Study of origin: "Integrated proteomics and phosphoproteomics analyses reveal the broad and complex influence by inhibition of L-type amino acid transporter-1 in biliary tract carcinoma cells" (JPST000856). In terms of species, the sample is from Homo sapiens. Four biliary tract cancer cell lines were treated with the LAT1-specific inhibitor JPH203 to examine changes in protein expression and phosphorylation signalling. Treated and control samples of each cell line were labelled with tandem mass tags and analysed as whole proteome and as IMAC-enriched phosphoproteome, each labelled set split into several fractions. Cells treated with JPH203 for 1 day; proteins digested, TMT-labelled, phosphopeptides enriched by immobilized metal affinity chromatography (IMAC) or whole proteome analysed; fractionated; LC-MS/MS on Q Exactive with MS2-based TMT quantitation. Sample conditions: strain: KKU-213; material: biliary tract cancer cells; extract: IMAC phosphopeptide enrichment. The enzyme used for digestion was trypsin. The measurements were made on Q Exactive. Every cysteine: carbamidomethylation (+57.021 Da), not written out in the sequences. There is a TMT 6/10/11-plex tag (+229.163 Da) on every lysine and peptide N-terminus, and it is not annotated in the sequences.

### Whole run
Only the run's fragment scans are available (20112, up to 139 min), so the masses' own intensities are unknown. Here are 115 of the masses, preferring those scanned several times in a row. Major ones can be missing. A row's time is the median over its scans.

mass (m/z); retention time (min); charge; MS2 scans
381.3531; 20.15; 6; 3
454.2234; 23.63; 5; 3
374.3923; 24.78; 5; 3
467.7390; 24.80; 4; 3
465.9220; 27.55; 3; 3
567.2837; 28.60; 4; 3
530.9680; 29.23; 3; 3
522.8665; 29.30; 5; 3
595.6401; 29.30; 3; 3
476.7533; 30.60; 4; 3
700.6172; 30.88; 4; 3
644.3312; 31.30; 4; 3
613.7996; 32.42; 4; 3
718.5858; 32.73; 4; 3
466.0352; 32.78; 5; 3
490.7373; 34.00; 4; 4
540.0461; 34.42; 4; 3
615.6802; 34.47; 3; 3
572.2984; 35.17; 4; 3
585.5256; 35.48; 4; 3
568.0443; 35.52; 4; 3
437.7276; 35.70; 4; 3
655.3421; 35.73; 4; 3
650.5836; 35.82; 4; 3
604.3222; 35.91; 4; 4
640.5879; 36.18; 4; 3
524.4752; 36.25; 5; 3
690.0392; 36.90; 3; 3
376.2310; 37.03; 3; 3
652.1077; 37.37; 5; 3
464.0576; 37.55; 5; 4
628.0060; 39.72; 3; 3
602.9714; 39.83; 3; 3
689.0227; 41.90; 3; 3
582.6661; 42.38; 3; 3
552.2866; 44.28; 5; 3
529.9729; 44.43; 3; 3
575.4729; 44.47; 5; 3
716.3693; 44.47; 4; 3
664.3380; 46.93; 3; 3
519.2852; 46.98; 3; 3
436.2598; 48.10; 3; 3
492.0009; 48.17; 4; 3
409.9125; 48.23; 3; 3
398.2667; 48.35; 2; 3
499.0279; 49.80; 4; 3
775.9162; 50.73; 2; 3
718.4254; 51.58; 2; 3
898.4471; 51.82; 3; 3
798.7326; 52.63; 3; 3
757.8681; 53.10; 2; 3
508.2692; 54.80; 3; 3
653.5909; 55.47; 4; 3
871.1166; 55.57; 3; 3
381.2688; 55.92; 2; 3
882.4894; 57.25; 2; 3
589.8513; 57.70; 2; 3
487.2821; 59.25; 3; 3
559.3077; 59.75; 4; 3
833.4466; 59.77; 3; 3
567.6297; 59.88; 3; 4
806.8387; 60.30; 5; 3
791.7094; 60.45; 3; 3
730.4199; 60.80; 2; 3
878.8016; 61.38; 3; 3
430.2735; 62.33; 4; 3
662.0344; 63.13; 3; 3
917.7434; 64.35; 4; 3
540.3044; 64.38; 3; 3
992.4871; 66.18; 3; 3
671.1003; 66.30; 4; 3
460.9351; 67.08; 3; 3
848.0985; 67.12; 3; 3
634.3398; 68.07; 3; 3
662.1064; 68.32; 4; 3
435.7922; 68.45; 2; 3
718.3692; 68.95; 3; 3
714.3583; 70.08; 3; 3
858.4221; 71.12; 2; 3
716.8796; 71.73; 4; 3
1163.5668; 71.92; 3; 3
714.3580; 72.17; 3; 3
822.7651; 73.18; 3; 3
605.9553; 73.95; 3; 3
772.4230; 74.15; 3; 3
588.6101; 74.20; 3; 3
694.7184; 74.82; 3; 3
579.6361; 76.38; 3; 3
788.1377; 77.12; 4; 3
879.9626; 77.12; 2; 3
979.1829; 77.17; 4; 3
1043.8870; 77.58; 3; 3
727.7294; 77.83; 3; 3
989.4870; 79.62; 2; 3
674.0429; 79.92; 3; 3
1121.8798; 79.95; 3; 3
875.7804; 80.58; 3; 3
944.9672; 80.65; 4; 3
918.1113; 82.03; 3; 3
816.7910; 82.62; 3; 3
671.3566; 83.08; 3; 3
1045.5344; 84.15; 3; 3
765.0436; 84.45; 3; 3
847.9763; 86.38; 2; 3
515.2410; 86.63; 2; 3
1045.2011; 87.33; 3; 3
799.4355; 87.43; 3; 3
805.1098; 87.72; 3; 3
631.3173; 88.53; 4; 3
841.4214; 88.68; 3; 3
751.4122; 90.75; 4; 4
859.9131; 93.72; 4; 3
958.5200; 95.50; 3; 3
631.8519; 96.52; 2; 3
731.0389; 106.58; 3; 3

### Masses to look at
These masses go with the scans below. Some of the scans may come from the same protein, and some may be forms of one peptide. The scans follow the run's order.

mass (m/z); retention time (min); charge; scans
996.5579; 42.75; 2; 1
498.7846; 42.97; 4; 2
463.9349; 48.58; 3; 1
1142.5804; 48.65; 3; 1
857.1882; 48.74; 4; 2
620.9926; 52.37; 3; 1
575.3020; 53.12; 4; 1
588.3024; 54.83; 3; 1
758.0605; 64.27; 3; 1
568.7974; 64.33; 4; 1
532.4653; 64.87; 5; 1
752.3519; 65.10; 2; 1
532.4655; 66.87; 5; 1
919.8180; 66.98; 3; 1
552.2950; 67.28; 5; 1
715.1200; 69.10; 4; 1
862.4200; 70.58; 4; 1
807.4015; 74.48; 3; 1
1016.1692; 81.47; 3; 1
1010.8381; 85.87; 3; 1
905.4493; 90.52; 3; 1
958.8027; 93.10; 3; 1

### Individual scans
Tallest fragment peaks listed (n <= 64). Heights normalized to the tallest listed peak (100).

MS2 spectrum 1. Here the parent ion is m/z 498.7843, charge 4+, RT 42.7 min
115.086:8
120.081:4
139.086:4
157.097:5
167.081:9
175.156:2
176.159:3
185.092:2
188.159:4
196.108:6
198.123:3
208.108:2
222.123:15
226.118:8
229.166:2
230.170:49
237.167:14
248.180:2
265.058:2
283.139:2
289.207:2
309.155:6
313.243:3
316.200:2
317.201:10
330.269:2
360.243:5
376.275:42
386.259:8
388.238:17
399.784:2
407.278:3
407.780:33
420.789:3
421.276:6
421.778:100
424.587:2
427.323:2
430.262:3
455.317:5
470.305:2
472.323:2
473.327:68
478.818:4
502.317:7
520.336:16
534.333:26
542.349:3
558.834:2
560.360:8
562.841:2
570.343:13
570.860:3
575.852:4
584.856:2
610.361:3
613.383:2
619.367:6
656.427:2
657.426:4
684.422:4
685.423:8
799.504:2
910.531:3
Annotated peaks: y1 +K = 376.275 | y2 +P = 473.327 | y2 2+ = 237.167 | y3 +S = 560.360 | b1 +S = 317.201 | b2 +A = 388.238 | b4 2+ +PK = 421.778 | b5 2+ +P = 470.305 | b6 2+ +Q = 534.333 | b7 2+ +T = 584.856 | y2-H2O = 455.317 | y3-H2O = 542.349 | b7-H2O 2+ = 575.852 | b8-H3PO4 2+ = 619.367 | a1 = 289.207 | a2 = 360.243 | int(PS-CO) = 157.097 | int(PS-H2O) = 167.081 | int(PS) = 185.092 | int(PQ-CO) = 198.123 | int(PQ) = 226.118 | int(S[Phospho]P) = 265.058 | int(KPQT) = 684.422 | whole tag = 230.170
Leading candidate: SAPKPQTS[Phospho]PSPK (prob. 80%); alternatively SAPKPQT[Phospho]SPSPK (prob. 15%)

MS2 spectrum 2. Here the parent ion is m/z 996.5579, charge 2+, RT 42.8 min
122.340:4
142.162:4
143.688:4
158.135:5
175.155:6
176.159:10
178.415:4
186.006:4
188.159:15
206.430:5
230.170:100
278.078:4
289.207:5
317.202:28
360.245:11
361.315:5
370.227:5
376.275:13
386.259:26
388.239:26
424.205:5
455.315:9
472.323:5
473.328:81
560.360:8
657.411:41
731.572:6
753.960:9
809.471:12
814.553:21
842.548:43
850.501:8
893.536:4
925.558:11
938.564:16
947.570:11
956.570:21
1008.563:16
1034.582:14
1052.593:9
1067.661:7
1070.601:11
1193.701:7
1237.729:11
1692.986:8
Annotated peaks: y1 +K = 376.275 | y2 +P = 473.328 | y3 +S = 560.360 | y4 +P = 657.411 | b1 +S = 317.202 | b2 +A = 388.239 | b4 +PK = 842.548 | b6 +PQ = 1067.661 | y2-H2O = 455.315 | y8-H3PO4 = 1052.593 | y10-H3PO4 2+ = 753.960 | b2-H2O = 370.227 | b8-H3PO4 = 1237.729 | a1 = 289.207 | a2 = 360.245 | a4 = 814.553 | p-H3PO4 2+ = 947.570 | whole tag = 230.170
Leading candidate: SAPKPQTS[Phospho]PSPK (prob. 90%); alternatively SAPKPQT[Phospho]SPSPK (prob. 5%)

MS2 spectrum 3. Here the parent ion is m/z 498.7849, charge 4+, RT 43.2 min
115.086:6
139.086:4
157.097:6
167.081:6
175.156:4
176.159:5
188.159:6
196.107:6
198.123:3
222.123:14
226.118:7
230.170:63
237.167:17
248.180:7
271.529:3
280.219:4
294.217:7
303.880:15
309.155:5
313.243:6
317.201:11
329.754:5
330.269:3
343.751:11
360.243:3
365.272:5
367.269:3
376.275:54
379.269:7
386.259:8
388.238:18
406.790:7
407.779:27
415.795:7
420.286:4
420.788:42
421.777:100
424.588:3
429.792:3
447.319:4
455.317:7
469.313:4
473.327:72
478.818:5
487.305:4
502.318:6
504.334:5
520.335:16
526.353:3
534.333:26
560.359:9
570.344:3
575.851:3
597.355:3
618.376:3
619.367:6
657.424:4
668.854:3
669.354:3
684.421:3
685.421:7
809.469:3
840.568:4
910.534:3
Same neutral mass as scan 2, at another charge and at about the same time. A modification may sit on another residue here, which would move the fragments between the two sites. The peaks in common include that scan's b1, b2, y1, y2 and y3.
Annotated peaks: y1 +K = 376.275 | y2 +P = 473.327 | y2 2+ = 237.167 | y3 +S = 560.359 | b1 +S = 317.201 | b2 +A = 388.238 | b4 2+ +PK = 421.777 | b6 2+ +PQ = 534.333 | y2-H2O = 455.317 | b7-H3PO4 2+ = 575.851 | b8-H3PO4 2+ = 619.367 | a2 = 360.243 | int(PQ-CO) = 198.123 | int(PQ) = 226.118 | int(APK) = 526.353 | whole tag = 230.170
Leading candidate: SAPKPQT[Phospho]SPSPK (prob. 60%); alternatively SAPKPQTS[Phospho]PSPK (prob. 35%)

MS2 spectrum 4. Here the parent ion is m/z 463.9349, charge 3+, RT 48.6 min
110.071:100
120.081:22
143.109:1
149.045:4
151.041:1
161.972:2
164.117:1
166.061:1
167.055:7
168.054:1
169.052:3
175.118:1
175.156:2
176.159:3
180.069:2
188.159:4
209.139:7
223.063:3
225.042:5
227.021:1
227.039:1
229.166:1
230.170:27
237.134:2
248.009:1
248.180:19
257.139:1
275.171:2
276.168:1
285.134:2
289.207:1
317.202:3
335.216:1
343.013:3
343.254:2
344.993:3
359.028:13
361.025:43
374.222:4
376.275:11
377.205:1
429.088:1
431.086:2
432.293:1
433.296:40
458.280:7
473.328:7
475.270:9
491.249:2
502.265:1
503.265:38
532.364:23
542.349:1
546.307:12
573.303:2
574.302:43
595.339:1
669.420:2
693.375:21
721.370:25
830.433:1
Annotated peaks: y1 +K = 376.275 | y2 +G = 433.296 | y3 +V = 532.364 | y4 +H = 669.420 | y4 2+ = 335.216 | b1 +S = 317.202 | b2 +G = 374.222 | b3 +E = 503.265 | b4 +A = 574.302 | b5 +F = 721.370 | a1 = 289.207 | a3 = 475.270 | a4 = 546.307 | a5 = 693.375 | int(HV-CO) = 209.139 | int(HV) = 237.134 | int(FH-CO) = 257.139 | int(FH) = 285.134 | immonium H = 110.071 | immonium F = 120.081 | whole tag = 230.170
Leading candidate: SGEAFHVGK (prob. 99%)

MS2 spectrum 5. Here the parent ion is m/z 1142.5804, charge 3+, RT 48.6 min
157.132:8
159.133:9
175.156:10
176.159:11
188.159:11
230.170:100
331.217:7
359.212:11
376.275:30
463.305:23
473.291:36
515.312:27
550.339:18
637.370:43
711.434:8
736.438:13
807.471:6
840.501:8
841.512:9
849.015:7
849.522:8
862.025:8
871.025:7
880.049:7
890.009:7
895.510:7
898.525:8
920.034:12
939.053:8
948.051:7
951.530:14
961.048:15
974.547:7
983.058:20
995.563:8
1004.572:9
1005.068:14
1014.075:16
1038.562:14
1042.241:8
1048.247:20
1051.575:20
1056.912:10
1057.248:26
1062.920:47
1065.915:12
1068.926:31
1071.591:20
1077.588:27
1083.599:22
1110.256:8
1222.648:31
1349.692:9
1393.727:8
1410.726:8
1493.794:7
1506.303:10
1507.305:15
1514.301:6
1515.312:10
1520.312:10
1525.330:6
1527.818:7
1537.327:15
Annotated peaks: y1 +K = 376.275 | y2 +S = 463.305 | y3 +S = 550.339 | y4 +S = 637.370 | y5 +V = 736.438 | y6 +A = 807.471 | y8 +GS = 951.530 | y9 +S = 1038.562 | y11 +PS = 1222.648 | b1 +E = 359.212 | b2 +R = 515.312 | b4 +PV = 711.434 | b11-H3PO4 2+ = 862.025 | a1 = 331.217 | whole tag = 230.170
Leading candidate: ERPVQS[Phospho]LKTSRDTS[Phospho]PSSGSAVSSSK (prob. 30%); alternatively ERPVQSLKTSRDT[Phospho]S[Phospho]PSSGSAVSSSK (prob. 20%); alternatively ERPVQSLKTS[Phospho]RDTS[Phospho]PSSGSAVSSSK (prob. 15%); alternatively ERPVQSLKT[Phospho]SRDTS[Phospho]PSSGSAVSSSK (prob. 10%)

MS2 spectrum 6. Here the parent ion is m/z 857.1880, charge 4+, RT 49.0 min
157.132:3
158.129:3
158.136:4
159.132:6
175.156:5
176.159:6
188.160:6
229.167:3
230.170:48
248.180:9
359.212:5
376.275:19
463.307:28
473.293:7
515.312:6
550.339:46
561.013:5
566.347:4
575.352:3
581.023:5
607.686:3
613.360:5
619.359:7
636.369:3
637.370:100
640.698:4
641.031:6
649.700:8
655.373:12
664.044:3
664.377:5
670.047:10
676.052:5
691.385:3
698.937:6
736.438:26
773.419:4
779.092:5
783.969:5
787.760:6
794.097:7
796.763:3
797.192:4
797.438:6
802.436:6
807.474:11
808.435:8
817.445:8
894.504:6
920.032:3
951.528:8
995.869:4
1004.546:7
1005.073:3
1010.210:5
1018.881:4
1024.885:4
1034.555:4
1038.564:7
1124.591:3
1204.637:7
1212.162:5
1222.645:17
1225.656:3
Annotated peaks: y1 +K = 376.275 | y2 +S = 463.307 | y3 +S = 550.339 | y4 +S = 637.370 | y5 +V = 736.438 | y6 +A = 807.474 | y7 +S = 894.504 | y8 +G = 951.528 | y9 +S = 1038.564 | y11 +PS = 1222.645 | b1 +E = 359.212 | b2 +R = 515.312 | b8 2+ = 698.937 | y4-H2O = 619.359 | y11-H2O = 1204.637 | b10-H3PO4 2+ = 783.969 | whole tag = 230.170
Leading candidate: ERPVQSLKTS[Phospho]RDTS[Phospho]PSSGSAVSSSK (prob. 50%); alternatively ERPVQSLKT[Phospho]SRDTS[Phospho]PSSGSAVSSSK (prob. 20%); alternatively ERPVQSLKTS[Phospho]RDT[Phospho]SPSSGSAVSSSK (prob. 5%)

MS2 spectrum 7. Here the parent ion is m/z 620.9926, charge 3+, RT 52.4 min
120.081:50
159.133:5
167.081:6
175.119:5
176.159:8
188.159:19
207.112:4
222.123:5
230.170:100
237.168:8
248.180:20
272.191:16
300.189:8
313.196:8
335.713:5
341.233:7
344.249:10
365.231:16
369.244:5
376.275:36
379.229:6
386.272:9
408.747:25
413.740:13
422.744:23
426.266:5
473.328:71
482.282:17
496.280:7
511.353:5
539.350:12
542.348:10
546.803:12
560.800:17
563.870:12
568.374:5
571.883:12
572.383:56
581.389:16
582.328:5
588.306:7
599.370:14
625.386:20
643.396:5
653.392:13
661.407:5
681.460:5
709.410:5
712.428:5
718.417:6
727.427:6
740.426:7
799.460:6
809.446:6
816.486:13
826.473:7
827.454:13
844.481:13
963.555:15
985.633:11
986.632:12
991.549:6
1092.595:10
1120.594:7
Annotated peaks: y1 +K = 376.275 | y2 +P = 473.328 | y2 2+ = 237.168 | b1 +R = 386.272 | b4 2+ +GLN = 335.713 | b5 2+ +S = 379.229 | b6 +S = 844.481 | b6 2+ = 422.744 | b7 +F = 991.549 | b7 2+ = 496.280 | b8 +E = 1120.594 | b8 2+ = 560.800 | y3-H3PO4 = 542.348 | y4-H3PO4 = 643.396 | b2-NH3 = 426.266 | b3-NH3 = 539.350 | b4-NH3 = 653.392 | b5-NH3 = 740.426 | b6-H2O = 826.473 | b6-NH3 = 827.454 | b6-H2O 2+ = 413.740 | a6 = 816.486 | a7 = 963.555 | a8 = 1092.595 | immonium F = 120.081 | whole tag = 230.170
Leading candidate: RGLNSSFETS[Phospho]PK (prob. 90%); alternatively RGLNSSFET[Phospho]SPK (prob. 5%)

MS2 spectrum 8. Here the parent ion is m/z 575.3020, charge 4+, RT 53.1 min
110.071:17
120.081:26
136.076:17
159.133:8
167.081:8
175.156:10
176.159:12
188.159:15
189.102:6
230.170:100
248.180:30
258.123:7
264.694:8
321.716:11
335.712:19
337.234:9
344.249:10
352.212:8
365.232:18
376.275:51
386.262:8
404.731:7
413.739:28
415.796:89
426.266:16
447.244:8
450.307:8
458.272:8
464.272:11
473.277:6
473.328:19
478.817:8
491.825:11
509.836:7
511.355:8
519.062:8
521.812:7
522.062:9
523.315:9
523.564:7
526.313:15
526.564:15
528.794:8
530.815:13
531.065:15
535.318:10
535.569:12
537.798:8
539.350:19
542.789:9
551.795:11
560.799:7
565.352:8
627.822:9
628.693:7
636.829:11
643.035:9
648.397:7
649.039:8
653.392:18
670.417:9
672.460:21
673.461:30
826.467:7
Annotated peaks: y1 +K = 376.275 | y3 2+ +PK = 415.796 | b4 = 670.417 | b4 2+ = 335.712 | y4-H3PO4 2+ = 450.307 | y6-H3PO4 2+ = 565.352 | b2-NH3 = 426.266 | b3-NH3 = 539.350 | b4-NH3 = 653.392 | b6-H3PO4 = 826.467 | b6-H3PO4 2+ = 413.739 | b8-H3PO4 2+ = 551.795 | immonium F = 120.081 | whole tag = 230.170
Leading candidate: RGLNSS[Phospho]FETS[Phospho]PKK (prob. 75%); alternatively RGLNS[Phospho]SFETS[Phospho]PKK (prob. 20%)

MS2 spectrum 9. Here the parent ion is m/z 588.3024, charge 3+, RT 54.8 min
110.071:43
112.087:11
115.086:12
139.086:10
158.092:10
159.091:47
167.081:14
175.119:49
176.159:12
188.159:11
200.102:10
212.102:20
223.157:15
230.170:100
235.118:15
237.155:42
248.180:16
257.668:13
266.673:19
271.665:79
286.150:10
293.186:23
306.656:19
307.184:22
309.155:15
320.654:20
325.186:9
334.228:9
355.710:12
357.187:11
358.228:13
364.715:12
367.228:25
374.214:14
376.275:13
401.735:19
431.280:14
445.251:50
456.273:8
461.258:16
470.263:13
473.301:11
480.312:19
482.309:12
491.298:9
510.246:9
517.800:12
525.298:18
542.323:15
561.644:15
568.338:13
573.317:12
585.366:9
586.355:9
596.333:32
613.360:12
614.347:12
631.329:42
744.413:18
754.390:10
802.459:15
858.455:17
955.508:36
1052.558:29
Annotated peaks: y1 +R = 175.119 | y3 +AQ = 374.214 | y4 +A = 445.251 | y5 +W = 631.329 | y6 +L = 744.413 | y7 +N = 858.455 | y8 +P = 955.508 | y9 +P = 1052.558 | b2 +SR = 473.301 | b2 2+ = 237.155 | b3 2+ +S[Phospho] = 320.654 | b7 2+ = 510.246 | y1-NH3 = 158.092 | y2-NH3 = 286.150 | y3-NH3 = 357.187 | b2-NH3 = 456.273 | b3-H3PO4 = 542.323 | b3-H3PO4 2+ = 271.665 | b4-H3PO4 = 613.360 | b4-H3PO4 2+ = 307.184 | b5-H3PO4 2+ = 355.710 | b7-H3PO4 2+ = 461.258 | b8-H3PO4 2+ = 517.800 | int(AQ) = 200.102 | int(PN) = 212.102 | int(PPN) = 309.155 | int(PNL) = 325.186 | immonium R-NH3 = 112.087 | immonium W = 159.091 | whole tag = 230.170
Leading candidate: SRS[Phospho]APPNLWAAQR (prob. 99%)

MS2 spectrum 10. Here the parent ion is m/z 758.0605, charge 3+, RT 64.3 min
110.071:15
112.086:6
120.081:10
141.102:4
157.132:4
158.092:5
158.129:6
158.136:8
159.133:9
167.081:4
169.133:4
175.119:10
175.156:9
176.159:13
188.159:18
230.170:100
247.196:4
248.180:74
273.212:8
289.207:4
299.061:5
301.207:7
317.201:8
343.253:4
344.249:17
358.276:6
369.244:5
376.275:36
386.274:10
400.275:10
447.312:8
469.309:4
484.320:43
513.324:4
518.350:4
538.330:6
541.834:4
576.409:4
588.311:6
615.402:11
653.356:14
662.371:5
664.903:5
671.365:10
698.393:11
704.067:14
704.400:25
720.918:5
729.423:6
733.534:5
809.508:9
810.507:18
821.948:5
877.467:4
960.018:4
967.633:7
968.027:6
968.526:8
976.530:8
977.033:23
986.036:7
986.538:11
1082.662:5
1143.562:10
Annotated peaks: y1 +K = 376.275 | y2 +K = 733.534 | y4 +SF = 967.633 | y4 2+ = 484.320 | y5 +D = 1082.662 | y5 2+ = 541.834 | y7 2+ +FV = 664.903 | y8 2+ +E = 729.423 | b1 +R = 386.274 | b2-CH4SO = 469.309 | a1 = 358.276 | immonium R-NH3 = 112.086 | immonium F = 120.081 | whole tag = 230.170
Leading candidate: RM[Oxidation]S[Phospho]DEFVDSFKK (prob. 99%)

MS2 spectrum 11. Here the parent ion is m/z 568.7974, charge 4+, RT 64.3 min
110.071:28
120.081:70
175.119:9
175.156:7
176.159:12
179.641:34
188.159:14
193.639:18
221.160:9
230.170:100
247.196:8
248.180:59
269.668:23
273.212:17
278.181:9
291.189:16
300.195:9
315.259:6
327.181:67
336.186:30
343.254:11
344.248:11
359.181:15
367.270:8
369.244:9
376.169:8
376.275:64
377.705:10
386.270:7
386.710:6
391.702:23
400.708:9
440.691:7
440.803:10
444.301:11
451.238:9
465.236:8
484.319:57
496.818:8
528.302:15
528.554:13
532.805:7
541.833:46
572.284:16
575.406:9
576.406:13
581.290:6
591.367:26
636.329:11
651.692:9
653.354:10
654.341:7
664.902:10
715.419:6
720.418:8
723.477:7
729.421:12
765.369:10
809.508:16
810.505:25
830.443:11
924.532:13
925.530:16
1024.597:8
The same neutral mass as scan 10, at another charge and at about the same time. Recurring here: scan 10's b1, y1, y4 2+, y5 2+, y7 2+ and y8 2+.
Annotated peaks: y1 +K = 376.275 | y2 2+ +K = 367.270 | y3 2+ +F = 440.803 | y4 2+ +S = 484.319 | y5 2+ +D = 541.833 | y6 2+ +V = 591.367 | y7 2+ +F = 664.902 | y8 2+ +E = 729.421 | b1 +R = 386.270 | b1 2+ = 193.639 | y8-H2O 2+ = 720.418 | b4-H3PO4 2+ = 359.181 | immonium F = 120.081 | whole tag = 230.170
Leading candidate: RM[Oxidation]S[Phospho]DEFVDSFKK (prob. 99%)

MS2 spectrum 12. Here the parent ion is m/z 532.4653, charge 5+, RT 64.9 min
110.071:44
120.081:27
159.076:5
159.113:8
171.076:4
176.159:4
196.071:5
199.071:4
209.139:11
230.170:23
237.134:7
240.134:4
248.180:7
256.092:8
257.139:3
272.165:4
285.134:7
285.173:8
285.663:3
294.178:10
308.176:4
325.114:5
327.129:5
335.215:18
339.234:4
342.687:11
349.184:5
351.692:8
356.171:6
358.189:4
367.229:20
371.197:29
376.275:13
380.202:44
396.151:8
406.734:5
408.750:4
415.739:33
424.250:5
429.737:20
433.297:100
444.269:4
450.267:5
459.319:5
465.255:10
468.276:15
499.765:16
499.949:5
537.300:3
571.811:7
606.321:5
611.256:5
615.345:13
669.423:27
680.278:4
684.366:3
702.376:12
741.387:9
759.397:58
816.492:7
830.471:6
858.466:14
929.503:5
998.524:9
Relative to scan 4, this peptide measures about 1268.51 Da heavier. Shared peaks include scan 4's y1, y2, y4 and y4 2+.
Annotated peaks: y1 +K = 376.275 | y2 +G = 433.297 | y4 +HV = 669.423 | y4 2+ = 335.215 | y5 +F = 816.492 | y5 2+ = 408.750 | y6 2+ +A = 444.269 | y8 2+ +GE = 537.300 | b1 +H = 367.229 | b2 +T = 468.276 | b3 +F = 615.345 | b3 2+ = 308.176 | b4 +S = 702.376 | b4 2+ = 351.692 | b5 +G = 759.397 | b5 2+ = 380.202 | b6 +V = 858.466 | b6 2+ = 429.737 | b7 +A = 929.503 | b7 2+ = 465.255 | y9-H2O 2+ = 571.811 | b2-H2O = 450.267 | b4-H2O = 684.366 | b4-H2O 2+ = 342.687 | b5-H2O = 741.387 | b5-H2O 2+ = 371.197 | b8-H3PO4 = 998.524 | b8-H3PO4 2+ = 499.765 | a1 = 339.234 | a6 = 830.471 | int(HV-CO) = 209.139 | int(HV) = 237.134 | int(FH-CO) = 257.139 | int(FH) = 285.134 | int(AFH) = 356.171 | immonium H = 110.071 | immonium F = 120.081 | whole tag = 230.170
Leading candidate: HTFSGVAS[Phospho]VESSSGEAFHVGK (prob. 65%); alternatively HTFSGVASVESSS[Phospho]GEAFHVGK (prob. 25%)

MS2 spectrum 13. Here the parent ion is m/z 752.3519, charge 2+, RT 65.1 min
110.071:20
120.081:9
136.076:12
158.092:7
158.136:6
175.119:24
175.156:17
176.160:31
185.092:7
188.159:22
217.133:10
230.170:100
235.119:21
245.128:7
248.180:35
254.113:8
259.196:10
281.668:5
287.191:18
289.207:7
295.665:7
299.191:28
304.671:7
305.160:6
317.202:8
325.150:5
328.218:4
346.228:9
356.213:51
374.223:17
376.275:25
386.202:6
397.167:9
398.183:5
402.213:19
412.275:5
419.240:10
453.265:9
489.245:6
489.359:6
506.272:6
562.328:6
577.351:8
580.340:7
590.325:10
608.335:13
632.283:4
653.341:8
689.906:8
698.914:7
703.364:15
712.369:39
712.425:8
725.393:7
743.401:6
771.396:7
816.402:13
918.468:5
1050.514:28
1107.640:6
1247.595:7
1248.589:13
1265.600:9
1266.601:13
Annotated peaks: y1 +R = 175.119 | y3 +PF = 419.240 | y4 +S = 506.272 | y5 +F = 653.341 | y6 +Y = 816.402 | y8 +PH = 1050.514 | b1 +G = 287.191 | y1-NH3 = 158.092 | y2-NH3 = 305.160 | y3-NH3 = 402.213 | y4-NH3 = 489.245 | b2-H3PO4 = 356.213 | b3-H3PO4 = 453.265 | b4-H3PO4 = 590.325 | a1 = 259.196 | p-H3PO4 2+ = 703.364 | int(PHY) = 398.183 | int(PHYFS) = 632.283 | immonium H = 110.071 | immonium F = 120.081 | immonium Y = 136.076 | whole tag = 230.170
Leading candidate: GS[Phospho]PHYFSPFR (prob. 99%)

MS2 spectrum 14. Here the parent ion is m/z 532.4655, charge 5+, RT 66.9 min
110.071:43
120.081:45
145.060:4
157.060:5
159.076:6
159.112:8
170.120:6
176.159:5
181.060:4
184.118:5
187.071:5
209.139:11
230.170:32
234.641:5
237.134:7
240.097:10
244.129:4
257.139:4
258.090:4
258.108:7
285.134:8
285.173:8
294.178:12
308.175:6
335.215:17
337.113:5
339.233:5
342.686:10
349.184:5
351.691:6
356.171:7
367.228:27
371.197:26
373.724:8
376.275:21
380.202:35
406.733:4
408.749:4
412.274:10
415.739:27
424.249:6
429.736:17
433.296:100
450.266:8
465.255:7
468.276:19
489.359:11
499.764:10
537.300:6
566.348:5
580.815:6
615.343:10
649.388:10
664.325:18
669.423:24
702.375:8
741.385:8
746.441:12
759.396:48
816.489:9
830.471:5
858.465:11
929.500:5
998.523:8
Relative to scan 4, this peptide measures about 1268.51 Da heavier. Recurring here: scan 4's y1, y2, y4 and y4 2+.
Annotated peaks: y1 +K = 376.275 | y2 +G = 433.296 | y4 +HV = 669.423 | y4 2+ = 335.215 | y5 +F = 816.489 | y5 2+ = 408.749 | y8 2+ +GEA = 537.300 | y9 2+ +S = 580.815 | b1 +H = 367.228 | b1 2+ = 184.118 | b2 +T = 468.276 | b2 2+ = 234.641 | b3 +F = 615.343 | b3 2+ = 308.175 | b4 +S = 702.375 | b4 2+ = 351.691 | b5 +G = 759.396 | b5 2+ = 380.202 | b6 +V = 858.465 | b6 2+ = 429.736 | b7 +A = 929.500 | b7 2+ = 465.255 | b2-H2O = 450.266 | b4-H2O 2+ = 342.686 | b5-H2O = 741.385 | b5-H2O 2+ = 371.197 | b8-H3PO4 = 998.523 | b8-H3PO4 2+ = 499.764 | a1 = 339.233 | a6 = 830.471 | int(SG) = 145.060 | int(GE-CO) = 159.076 | int(GE) = 187.071 | int(HV-CO) = 209.139 | int(HV) = 237.134 | int(GEA-H2O) = 240.097 | int(SGV) = 244.129 | int(FH-CO) = 257.139 | int(GEA) = 258.108 | int(FH) = 285.134 | int(AFH) = 356.171 | immonium H = 110.071 | immonium F = 120.081 | whole tag = 230.170
Leading candidate: HTFSGVAS[Phospho]VESSSGEAFHVGK (prob. 75%); alternatively HTFSGVASVESS[Phospho]SGEAFHVGK (prob. 10%); alternatively HTFSGVASVES[Phospho]SSGEAFHVGK (prob. 10%)

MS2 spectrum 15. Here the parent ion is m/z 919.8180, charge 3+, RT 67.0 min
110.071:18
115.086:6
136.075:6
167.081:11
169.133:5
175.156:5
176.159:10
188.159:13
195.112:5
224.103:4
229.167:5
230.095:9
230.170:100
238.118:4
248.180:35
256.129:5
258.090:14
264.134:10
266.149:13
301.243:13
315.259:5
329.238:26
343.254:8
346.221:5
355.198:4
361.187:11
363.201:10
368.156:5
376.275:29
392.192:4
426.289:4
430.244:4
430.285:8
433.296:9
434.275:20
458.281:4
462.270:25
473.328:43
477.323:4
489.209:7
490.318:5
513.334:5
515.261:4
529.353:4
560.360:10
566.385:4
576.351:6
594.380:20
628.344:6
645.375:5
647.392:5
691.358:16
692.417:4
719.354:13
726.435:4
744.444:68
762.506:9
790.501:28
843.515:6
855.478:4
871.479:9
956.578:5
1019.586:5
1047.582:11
Annotated peaks: y1 +K = 376.275 | y2 +P = 473.328 | y3 +S = 560.360 | y4 +S = 647.392 | y5 +P = 744.444 | y6 +V = 843.515 | b1 +V = 329.238 | b2 +P = 426.289 | b4 +PA = 594.380 | b6 +PV = 790.501 | b8 +PC = 1047.582 | y5-H2O = 726.435 | a1 = 301.243 | a4 = 566.385 | a6 = 762.506 | a8 = 1019.586 | int(PSA-H2O) = 238.118 | int(PSA) = 256.129 | int(PPA) = 266.149 | int(PSAV) = 355.198 | int(PPAP) = 363.201 | int(PPAPV) = 462.270 | whole tag = 230.170
Leading candidate: VPPAPVPCPPPS[Phospho]PGPSAVPSSPK (prob. 65%); alternatively VPPAPVPCPPPSPGPS[Phospho]AVPSSPK (prob. 30%)

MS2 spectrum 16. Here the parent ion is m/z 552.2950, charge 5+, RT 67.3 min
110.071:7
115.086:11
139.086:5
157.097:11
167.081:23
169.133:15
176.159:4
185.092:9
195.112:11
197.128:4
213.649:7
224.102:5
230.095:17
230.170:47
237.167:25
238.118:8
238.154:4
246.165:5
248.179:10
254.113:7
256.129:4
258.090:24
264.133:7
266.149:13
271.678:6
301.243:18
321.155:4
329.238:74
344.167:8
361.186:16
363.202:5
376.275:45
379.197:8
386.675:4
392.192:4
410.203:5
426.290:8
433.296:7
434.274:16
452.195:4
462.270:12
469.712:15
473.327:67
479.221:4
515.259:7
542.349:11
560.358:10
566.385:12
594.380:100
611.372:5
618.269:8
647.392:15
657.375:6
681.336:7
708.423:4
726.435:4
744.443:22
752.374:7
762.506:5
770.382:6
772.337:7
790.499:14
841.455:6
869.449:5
Annotated peaks: y1 +K = 376.275 | y2 +P = 473.327 | y2 2+ = 237.167 | y3 +S = 560.358 | y4 +S = 647.392 | y5 +P = 744.443 | b1 +V = 329.238 | b2 +P = 426.290 | b4 +PA = 594.380 | b6 +PV = 790.499 | y3-H2O = 542.349 | y3-H2O 2+ = 271.678 | y5-H2O = 726.435 | a1 = 301.243 | a4 = 566.385 | a6 = 762.506 | int(PS-CO) = 157.097 | int(PS-H2O) = 167.081 | int(PV-CO) = 169.133 | int(PS) = 185.092 | int(PP) = 195.112 | int(PV) = 197.128 | int(PC-CO) = 230.095 | int(PSA-H2O) = 238.118 | int(PSA) = 256.129 | int(PC) = 258.090 | int(PPA) = 266.149 | int(PPAP) = 363.202 | int(PGPSA) = 410.203 | int(PCPP) = 452.195 | int(PPAPV) = 462.270 | whole tag = 230.170
Leading candidate: VPPAPVPCPPPS[Phospho]PGPSAVPSSPK (prob. 70%); alternatively VPPAPVPCPPPSPGPS[Phospho]AVPSSPK (prob. 20%)

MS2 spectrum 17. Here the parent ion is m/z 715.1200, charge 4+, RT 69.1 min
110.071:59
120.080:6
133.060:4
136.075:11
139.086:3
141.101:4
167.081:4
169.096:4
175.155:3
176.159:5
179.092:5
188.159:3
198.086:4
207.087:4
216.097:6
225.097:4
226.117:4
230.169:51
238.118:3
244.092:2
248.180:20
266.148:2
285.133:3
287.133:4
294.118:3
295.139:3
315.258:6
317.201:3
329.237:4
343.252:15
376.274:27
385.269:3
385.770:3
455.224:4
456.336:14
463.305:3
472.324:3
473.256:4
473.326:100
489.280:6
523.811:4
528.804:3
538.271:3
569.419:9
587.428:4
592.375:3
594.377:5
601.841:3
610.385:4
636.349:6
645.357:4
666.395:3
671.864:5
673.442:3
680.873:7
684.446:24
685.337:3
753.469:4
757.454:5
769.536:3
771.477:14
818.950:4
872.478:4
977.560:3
Annotated peaks: y1 +K = 376.274 | y2 +P = 473.326 | y3 +H = 610.385 | y4 +F = 757.454 | y5 +D = 872.478 | b1 +I = 343.252 | b2 +I = 456.336 | b3 +L = 569.419 | b4 +N[Deamidated] = 684.446 | b7 2+ +S[Phospho]HS = 538.271 | y3-H2O = 592.375 | b5-H3PO4 = 753.469 | b7-H3PO4 = 977.560 | b7-H3PO4 2+ = 489.280 | b10-H3PO4 2+ = 601.841 | b11-H3PO4 2+ = 645.357 | b11-H2O 2+ = 685.337 | b12-H3PO4 2+ = 680.873 | a1 = 315.258 | int(PA-CO) = 141.101 | int(PA) = 169.096 | int(SQ-H2O) = 198.086 | int(HS-H2O) = 207.087 | int(SQ) = 216.097 | int(HS) = 225.097 | int(PAG) = 226.117 | int(QD) = 244.092 | int(FH) = 285.133 | int(AGSA) = 287.133 | int(PAGSAA) = 455.224 | immonium H = 110.071 | immonium F = 120.080 | whole tag = 230.169
Leading candidate: IILN[Deamidated]S[Phospho]HSPAGSAAISQQDFHPK (prob. 90%)

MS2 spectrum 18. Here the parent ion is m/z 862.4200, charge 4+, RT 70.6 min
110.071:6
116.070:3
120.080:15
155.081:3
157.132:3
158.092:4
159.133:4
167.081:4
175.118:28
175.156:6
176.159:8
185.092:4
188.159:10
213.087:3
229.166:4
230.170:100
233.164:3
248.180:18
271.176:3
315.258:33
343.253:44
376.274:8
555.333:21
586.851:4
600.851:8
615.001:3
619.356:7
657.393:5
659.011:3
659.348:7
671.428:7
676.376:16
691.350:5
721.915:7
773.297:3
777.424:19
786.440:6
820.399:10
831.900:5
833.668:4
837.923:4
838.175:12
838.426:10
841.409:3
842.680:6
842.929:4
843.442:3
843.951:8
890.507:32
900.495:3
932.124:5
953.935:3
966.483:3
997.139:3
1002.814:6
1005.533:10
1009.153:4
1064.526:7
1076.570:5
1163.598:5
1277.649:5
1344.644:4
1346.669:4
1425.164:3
Annotated peaks: y1 +R = 175.118 | y5 = 619.356 | y6 +G = 676.376 | y7 +T = 777.424 | y8 +I = 890.507 | y9 +D = 1005.533 | y10 +A = 1076.570 | y11 +S = 1163.598 | y12 +N = 1277.649 | b1 +L = 343.253 | b3 +PD = 555.333 | b6 +SSN = 843.442 | b7 2+ +K = 600.851 | b8 2+ +I = 657.393 | b9 2+ +E = 721.915 | b10 2+ +E = 786.440 | b11 2+ +D = 843.951 | b12 3+ +R = 615.001 | y1-NH3 = 158.092 | y2-NH3 = 271.176 | y6-NH3 = 659.348 | y13-H3PO4 = 1346.669 | y15-H3PO4 2+ = 831.900 | y17-H3PO4 2+ = 953.935 | a1 = 315.258 | p-H3PO4 4+ = 837.923 | int(GP) = 155.081 | int(PS-H2O) = 167.081 | int(PS) = 185.092 | int(PD) = 213.087 | immonium F = 120.080 | whole tag = 230.170 | p-H3PO4 4+ M+1 = 838.175 | p-H3PO4 4+ M+2 = 838.426
Leading candidate: LPDSSNKIEEDRCS[Phospho]NSADITGPSFIR (prob. 98%)

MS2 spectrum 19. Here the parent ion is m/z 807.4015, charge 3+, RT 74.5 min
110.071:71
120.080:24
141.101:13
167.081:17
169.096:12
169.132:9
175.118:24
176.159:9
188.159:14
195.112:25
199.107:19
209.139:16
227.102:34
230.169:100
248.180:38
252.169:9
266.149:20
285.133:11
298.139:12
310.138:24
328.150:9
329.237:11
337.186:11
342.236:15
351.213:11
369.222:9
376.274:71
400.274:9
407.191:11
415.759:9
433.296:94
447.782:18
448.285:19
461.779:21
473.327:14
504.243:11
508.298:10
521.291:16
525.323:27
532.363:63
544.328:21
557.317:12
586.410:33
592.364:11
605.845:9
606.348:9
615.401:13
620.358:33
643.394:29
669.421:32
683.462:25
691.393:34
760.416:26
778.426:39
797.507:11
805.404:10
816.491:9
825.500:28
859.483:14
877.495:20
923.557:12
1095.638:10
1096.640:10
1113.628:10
Annotated peaks: y1 +K = 376.274 | y2 +G = 433.296 | y3 +V = 532.363 | y4 +H = 669.421 | y5 +F = 816.491 | b3 +FSG = 521.291 | b4 +V = 620.358 | b5 +A = 691.393 | b6 +S = 778.426 | b7 +V = 877.495 | b6-H2O = 760.416 | b7-H2O = 859.483 | a4 = 592.364 | immonium H = 110.071 | immonium F = 120.080 | whole tag = 230.169
Leading candidate: FSGVASVES[Phospho]SSGEAFHVGK (prob. 50%); alternatively FSGVASVESSS[Phospho]GEAFHVGK (prob. 25%); alternatively FSGVASVESS[Phospho]SGEAFHVGK (prob. 25%)

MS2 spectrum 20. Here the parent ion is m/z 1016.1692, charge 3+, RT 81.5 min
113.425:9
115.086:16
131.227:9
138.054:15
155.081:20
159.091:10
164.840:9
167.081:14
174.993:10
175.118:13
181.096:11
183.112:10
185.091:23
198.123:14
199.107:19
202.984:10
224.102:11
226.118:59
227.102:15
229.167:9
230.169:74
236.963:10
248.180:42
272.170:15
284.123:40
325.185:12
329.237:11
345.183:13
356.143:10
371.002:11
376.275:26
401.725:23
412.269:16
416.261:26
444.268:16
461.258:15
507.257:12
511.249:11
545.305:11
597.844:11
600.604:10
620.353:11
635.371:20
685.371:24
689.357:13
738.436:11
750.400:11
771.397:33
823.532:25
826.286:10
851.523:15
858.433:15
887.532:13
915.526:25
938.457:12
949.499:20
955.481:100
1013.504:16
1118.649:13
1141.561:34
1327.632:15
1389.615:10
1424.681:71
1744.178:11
Annotated peaks: y1 +R = 175.118 | y4 +LGA = 416.261 | y5 +E = 545.305 | y7 +PE = 771.397 | y8 +S = 858.433 | y9 +P = 955.481 | y10 +W = 1141.561 | y12 +GE = 1327.632 | y13 +P = 1424.681 | b6 = 1013.504 | b6 2+ = 507.257 | y9-NH3 = 938.457 | b4-H3PO4 = 689.357 | b4-H3PO4 2+ = 345.183 | b5-H3PO4 2+ = 401.725 | b6-H3PO4 = 915.526 | int(PGE) = 284.123 | int(PQV) = 325.185 | int(PEE) = 356.143 | int(PTSPQ) = 511.249 | immonium W = 159.091 | whole tag = 230.169
Leading candidate: RSM[Oxidation]S[Phospho]LIPTSPQVPGEWPSPEELGAR (prob. 80%); alternatively RS[Phospho]M[Oxidation]SLIPTSPQVPGEWPSPEELGAR (prob. 20%)

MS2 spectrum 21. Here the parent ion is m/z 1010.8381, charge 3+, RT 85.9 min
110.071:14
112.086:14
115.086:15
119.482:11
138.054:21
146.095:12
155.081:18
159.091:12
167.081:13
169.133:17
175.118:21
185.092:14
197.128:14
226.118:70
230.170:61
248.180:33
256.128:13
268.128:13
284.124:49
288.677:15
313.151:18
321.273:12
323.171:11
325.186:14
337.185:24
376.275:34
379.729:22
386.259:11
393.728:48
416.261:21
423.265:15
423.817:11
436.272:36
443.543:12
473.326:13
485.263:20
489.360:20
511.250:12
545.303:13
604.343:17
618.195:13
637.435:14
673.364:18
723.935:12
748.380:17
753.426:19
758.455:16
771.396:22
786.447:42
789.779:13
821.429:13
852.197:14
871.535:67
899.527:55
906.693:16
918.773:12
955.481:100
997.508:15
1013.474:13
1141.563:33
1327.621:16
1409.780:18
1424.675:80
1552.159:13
Annotated peaks: y1 +R = 175.118 | y4 +LGA = 416.261 | y5 +E = 545.303 | y7 +PE = 771.396 | y9 +PS = 955.481 | y10 +W = 1141.563 | y12 +GE = 1327.621 | y13 +P = 1424.675 | b3 +RSM = 604.343 | b6 +S[Phospho]LI = 997.508 | b4-H3PO4 = 673.364 | b4-H3PO4 2+ = 337.185 | b5-H3PO4 = 786.447 | b5-H3PO4 2+ = 393.728 | b6-H3PO4 = 899.527 | b11-H3PO4 = 1409.780 | int(PGE) = 284.124 | int(SPQ) = 313.151 | int(PQV) = 325.186 | int(PTSPQ) = 511.250 | immonium R-NH3 = 112.086 | immonium W = 159.091 | whole tag = 230.170
Leading candidate: RSMS[Phospho]LIPTSPQVPGEWPSPEELGAR (prob. 95%)

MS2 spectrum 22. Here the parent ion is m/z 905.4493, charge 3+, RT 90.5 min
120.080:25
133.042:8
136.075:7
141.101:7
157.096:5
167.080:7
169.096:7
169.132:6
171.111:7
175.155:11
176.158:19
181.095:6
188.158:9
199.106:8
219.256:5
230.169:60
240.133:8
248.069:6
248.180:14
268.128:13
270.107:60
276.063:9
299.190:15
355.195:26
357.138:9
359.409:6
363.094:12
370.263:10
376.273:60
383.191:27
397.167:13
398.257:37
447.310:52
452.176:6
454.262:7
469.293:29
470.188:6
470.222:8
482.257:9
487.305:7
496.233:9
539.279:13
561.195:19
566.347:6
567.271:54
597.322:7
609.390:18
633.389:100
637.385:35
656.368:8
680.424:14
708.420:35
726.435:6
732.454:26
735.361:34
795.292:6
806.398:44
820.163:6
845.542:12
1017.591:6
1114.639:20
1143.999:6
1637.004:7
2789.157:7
Annotated peaks: y1 +K = 376.273 | y2 +A = 447.310 | y3 +W = 633.389 | y4 +V = 732.454 | y5 +L = 845.542 | y7 +GD = 1017.591 | y8 +P = 1114.639 | b1 +S[Phospho] = 397.167 | b2 +V = 496.233 | b3 +A = 567.271 | b5 +PA = 735.361 | b6 +A = 806.398 | b2-H3PO4 = 398.257 | b3-H3PO4 = 469.293 | b4-H3PO4 = 566.347 | b5-H3PO4 = 637.385 | b6-H3PO4 = 708.420 | a3 = 539.279 | int(AP-CO) = 141.101 | int(AP) = 169.096 | int(VA) = 171.111 | int(PT-H2O) = 181.095 | int(PT) = 199.106 | int(APA) = 240.133 | int(SC) = 248.069 | int(PGD) = 270.107 | int(CD) = 276.063 | int(SPGD) = 357.138 | int(SCD) = 363.094 | int(PGDL) = 383.191 | int(PGDLV) = 482.257 | int(PTSCD) = 561.195 | immonium F = 120.080 | immonium C(cam) = 133.042 | whole tag = 230.169
Leading candidate: S[Phospho]VAPAAPTSCDFSPGDLVWAK (prob. 99%)

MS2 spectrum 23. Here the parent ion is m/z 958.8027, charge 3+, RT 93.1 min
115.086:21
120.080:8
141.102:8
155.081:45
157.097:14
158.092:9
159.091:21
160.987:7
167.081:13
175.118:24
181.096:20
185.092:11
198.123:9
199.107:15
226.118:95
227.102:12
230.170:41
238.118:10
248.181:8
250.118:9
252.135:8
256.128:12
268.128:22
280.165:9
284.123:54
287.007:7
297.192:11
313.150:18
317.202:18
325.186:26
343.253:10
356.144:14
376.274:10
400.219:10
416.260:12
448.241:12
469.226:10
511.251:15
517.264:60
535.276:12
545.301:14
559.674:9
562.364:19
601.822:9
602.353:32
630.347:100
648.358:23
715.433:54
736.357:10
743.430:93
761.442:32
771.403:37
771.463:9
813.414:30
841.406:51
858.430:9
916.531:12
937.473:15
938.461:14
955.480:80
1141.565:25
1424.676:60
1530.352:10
Compared with scan 21, the neutral mass is about 156.11 Da lighter. Shared peaks include that scan's y1, y4, y5, y7, y9, y10 and y13. Shifted by that mass: that scan's b3 to 448.241 (b2 here).
Annotated peaks: y1 +R = 175.118 | y4 +LGA = 416.260 | y5 +E = 545.301 | y7 +PE = 771.403 | y8 +S = 858.430 | y9 +P = 955.480 | y10 +W = 1141.565 | y13 +PGE = 1424.676 | b1 +S = 317.202 | b2 +M = 448.241 | b3 +S = 535.276 | b4 +L = 648.358 | b5 +I = 761.442 | y1-NH3 = 158.092 | y8-NH3 = 841.406 | y9-H2O = 937.473 | y9-NH3 = 938.461 | b3-H2O = 517.264 | b4-H2O = 630.347 | b5-H2O = 743.430 | int(PG) = 155.081 | int(PS-CO) = 157.097 | int(PS-H2O) = 167.081 | int(PT-H2O) = 181.096 | int(PS) = 185.092 | int(PQ-CO) = 198.123 | int(PT) = 199.107 | int(PQ) = 226.118 | int(PE) = 227.102 | int(PGE) = 284.123 | int(PQV) = 325.186 | int(PEE) = 356.144 | int(PEEL) = 469.226 | immonium W = 159.091 | whole tag = 230.170
Leading candidate: SMSLIPTS[Phospho]PQVPGEWPSPEELGAR (prob. 70%); alternatively SMSLIPT[Phospho]SPQVPGEWPSPEELGAR (prob. 20%); alternatively SMS[Phospho]LIPTSPQVPGEWPSPEELGAR (prob. 5%)

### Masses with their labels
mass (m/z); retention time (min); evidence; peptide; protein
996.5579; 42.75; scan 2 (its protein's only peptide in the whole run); SAPKPQTS[Phospho]PSPK (site uncertain); CAP1 (rests on one peptide)
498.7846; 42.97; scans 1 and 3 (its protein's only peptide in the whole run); SAPKPQTS[Phospho]PSPK (site uncertain); CAP1 (rests on one peptide)
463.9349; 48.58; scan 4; SGEAFHVGK; AHSG of Bos taurus, a contaminant
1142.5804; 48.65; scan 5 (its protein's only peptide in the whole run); ERPVQS[Phospho]LKTSRDTS[Phospho]PSSGSAVSSSK (only a guess); PPHLN1, if the peptide is right (rests on one peptide)
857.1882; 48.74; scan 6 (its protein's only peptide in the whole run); ERPVQSLKTS[Phospho]RDTS[Phospho]PSSGSAVSSSK (only a guess); PPHLN1, if the peptide is right (rests on one peptide)
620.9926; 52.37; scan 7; RGLNSSFETS[Phospho]PK (site uncertain); VRK3
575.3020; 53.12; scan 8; RGLNSS[Phospho]FETS[Phospho]PKK (site uncertain); VRK3
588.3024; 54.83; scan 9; SRS[Phospho]APPNLWAAQR; BAD
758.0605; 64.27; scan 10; RM[Oxidation]S[Phospho]DEFVDSFKK; BAD
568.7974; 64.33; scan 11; RM[Oxidation]S[Phospho]DEFVDSFKK; BAD
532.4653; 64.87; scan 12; HTFSGVAS[Phospho]VESSSGEAFHVGK (site uncertain); AHSG of Bos taurus, a contaminant
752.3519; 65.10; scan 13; GS[Phospho]PHYFSPFR; SRSF9
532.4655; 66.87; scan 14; HTFSGVAS[Phospho]VESSSGEAFHVGK (site uncertain); AHSG of Bos taurus, a contaminant
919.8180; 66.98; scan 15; VPPAPVPCPPPS[Phospho]PGPSAVPSSPK (site uncertain); BAG3
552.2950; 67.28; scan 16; VPPAPVPCPPPS[Phospho]PGPSAVPSSPK (site uncertain); BAG3
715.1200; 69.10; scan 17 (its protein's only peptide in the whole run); IILN[Deamidated]S[Phospho]HSPAGSAAISQQDFHPK; USP24 (rests on one peptide)
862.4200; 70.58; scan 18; LPDSSNKIEEDRCS[Phospho]NSADITGPSFIR; ARHGAP29
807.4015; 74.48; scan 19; FSGVASVES[Phospho]SSGEAFHVGK (site uncertain); AHSG of Bos taurus, a contaminant
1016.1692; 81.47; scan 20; RSM[Oxidation]S[Phospho]LIPTSPQVPGEWPSPEELGAR (site uncertain); SAMD4B
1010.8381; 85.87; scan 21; RSMS[Phospho]LIPTSPQVPGEWPSPEELGAR; SAMD4B
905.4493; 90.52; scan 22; S[Phospho]VAPAAPTSCDFSPGDLVWAK; MSH6
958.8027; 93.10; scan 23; SMSLIPTS[Phospho]PQVPGEWPSPEELGAR (site uncertain); SAMD4B

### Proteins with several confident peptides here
- Scans 4, 12, 14 and 19: 3 peptides of Alpha-2-HS-glycoprotein (AHSG, P12763, Bos taurus), a common contaminant. These scans cover residues 313-333 of its 359 residues.
- Scans 7 and 8: 2 peptides of Serine/threonine-protein kinase VRK3 (VRK3, Q8IV63). These scans cover residues 50-62 of its 474 residues.
- Scans 9, 10 and 11: 2 peptides of Bcl2-associated agonist of cell death (BAD, Q92934). These scans cover residues 97-109 and 116-127 of its 168 residues.
- Scans 20, 21 and 23: 2 peptides of Protein Smaug homolog 2 (SAMD4B, Q5PRF9). These scans cover residues 235-259 of its 694 residues.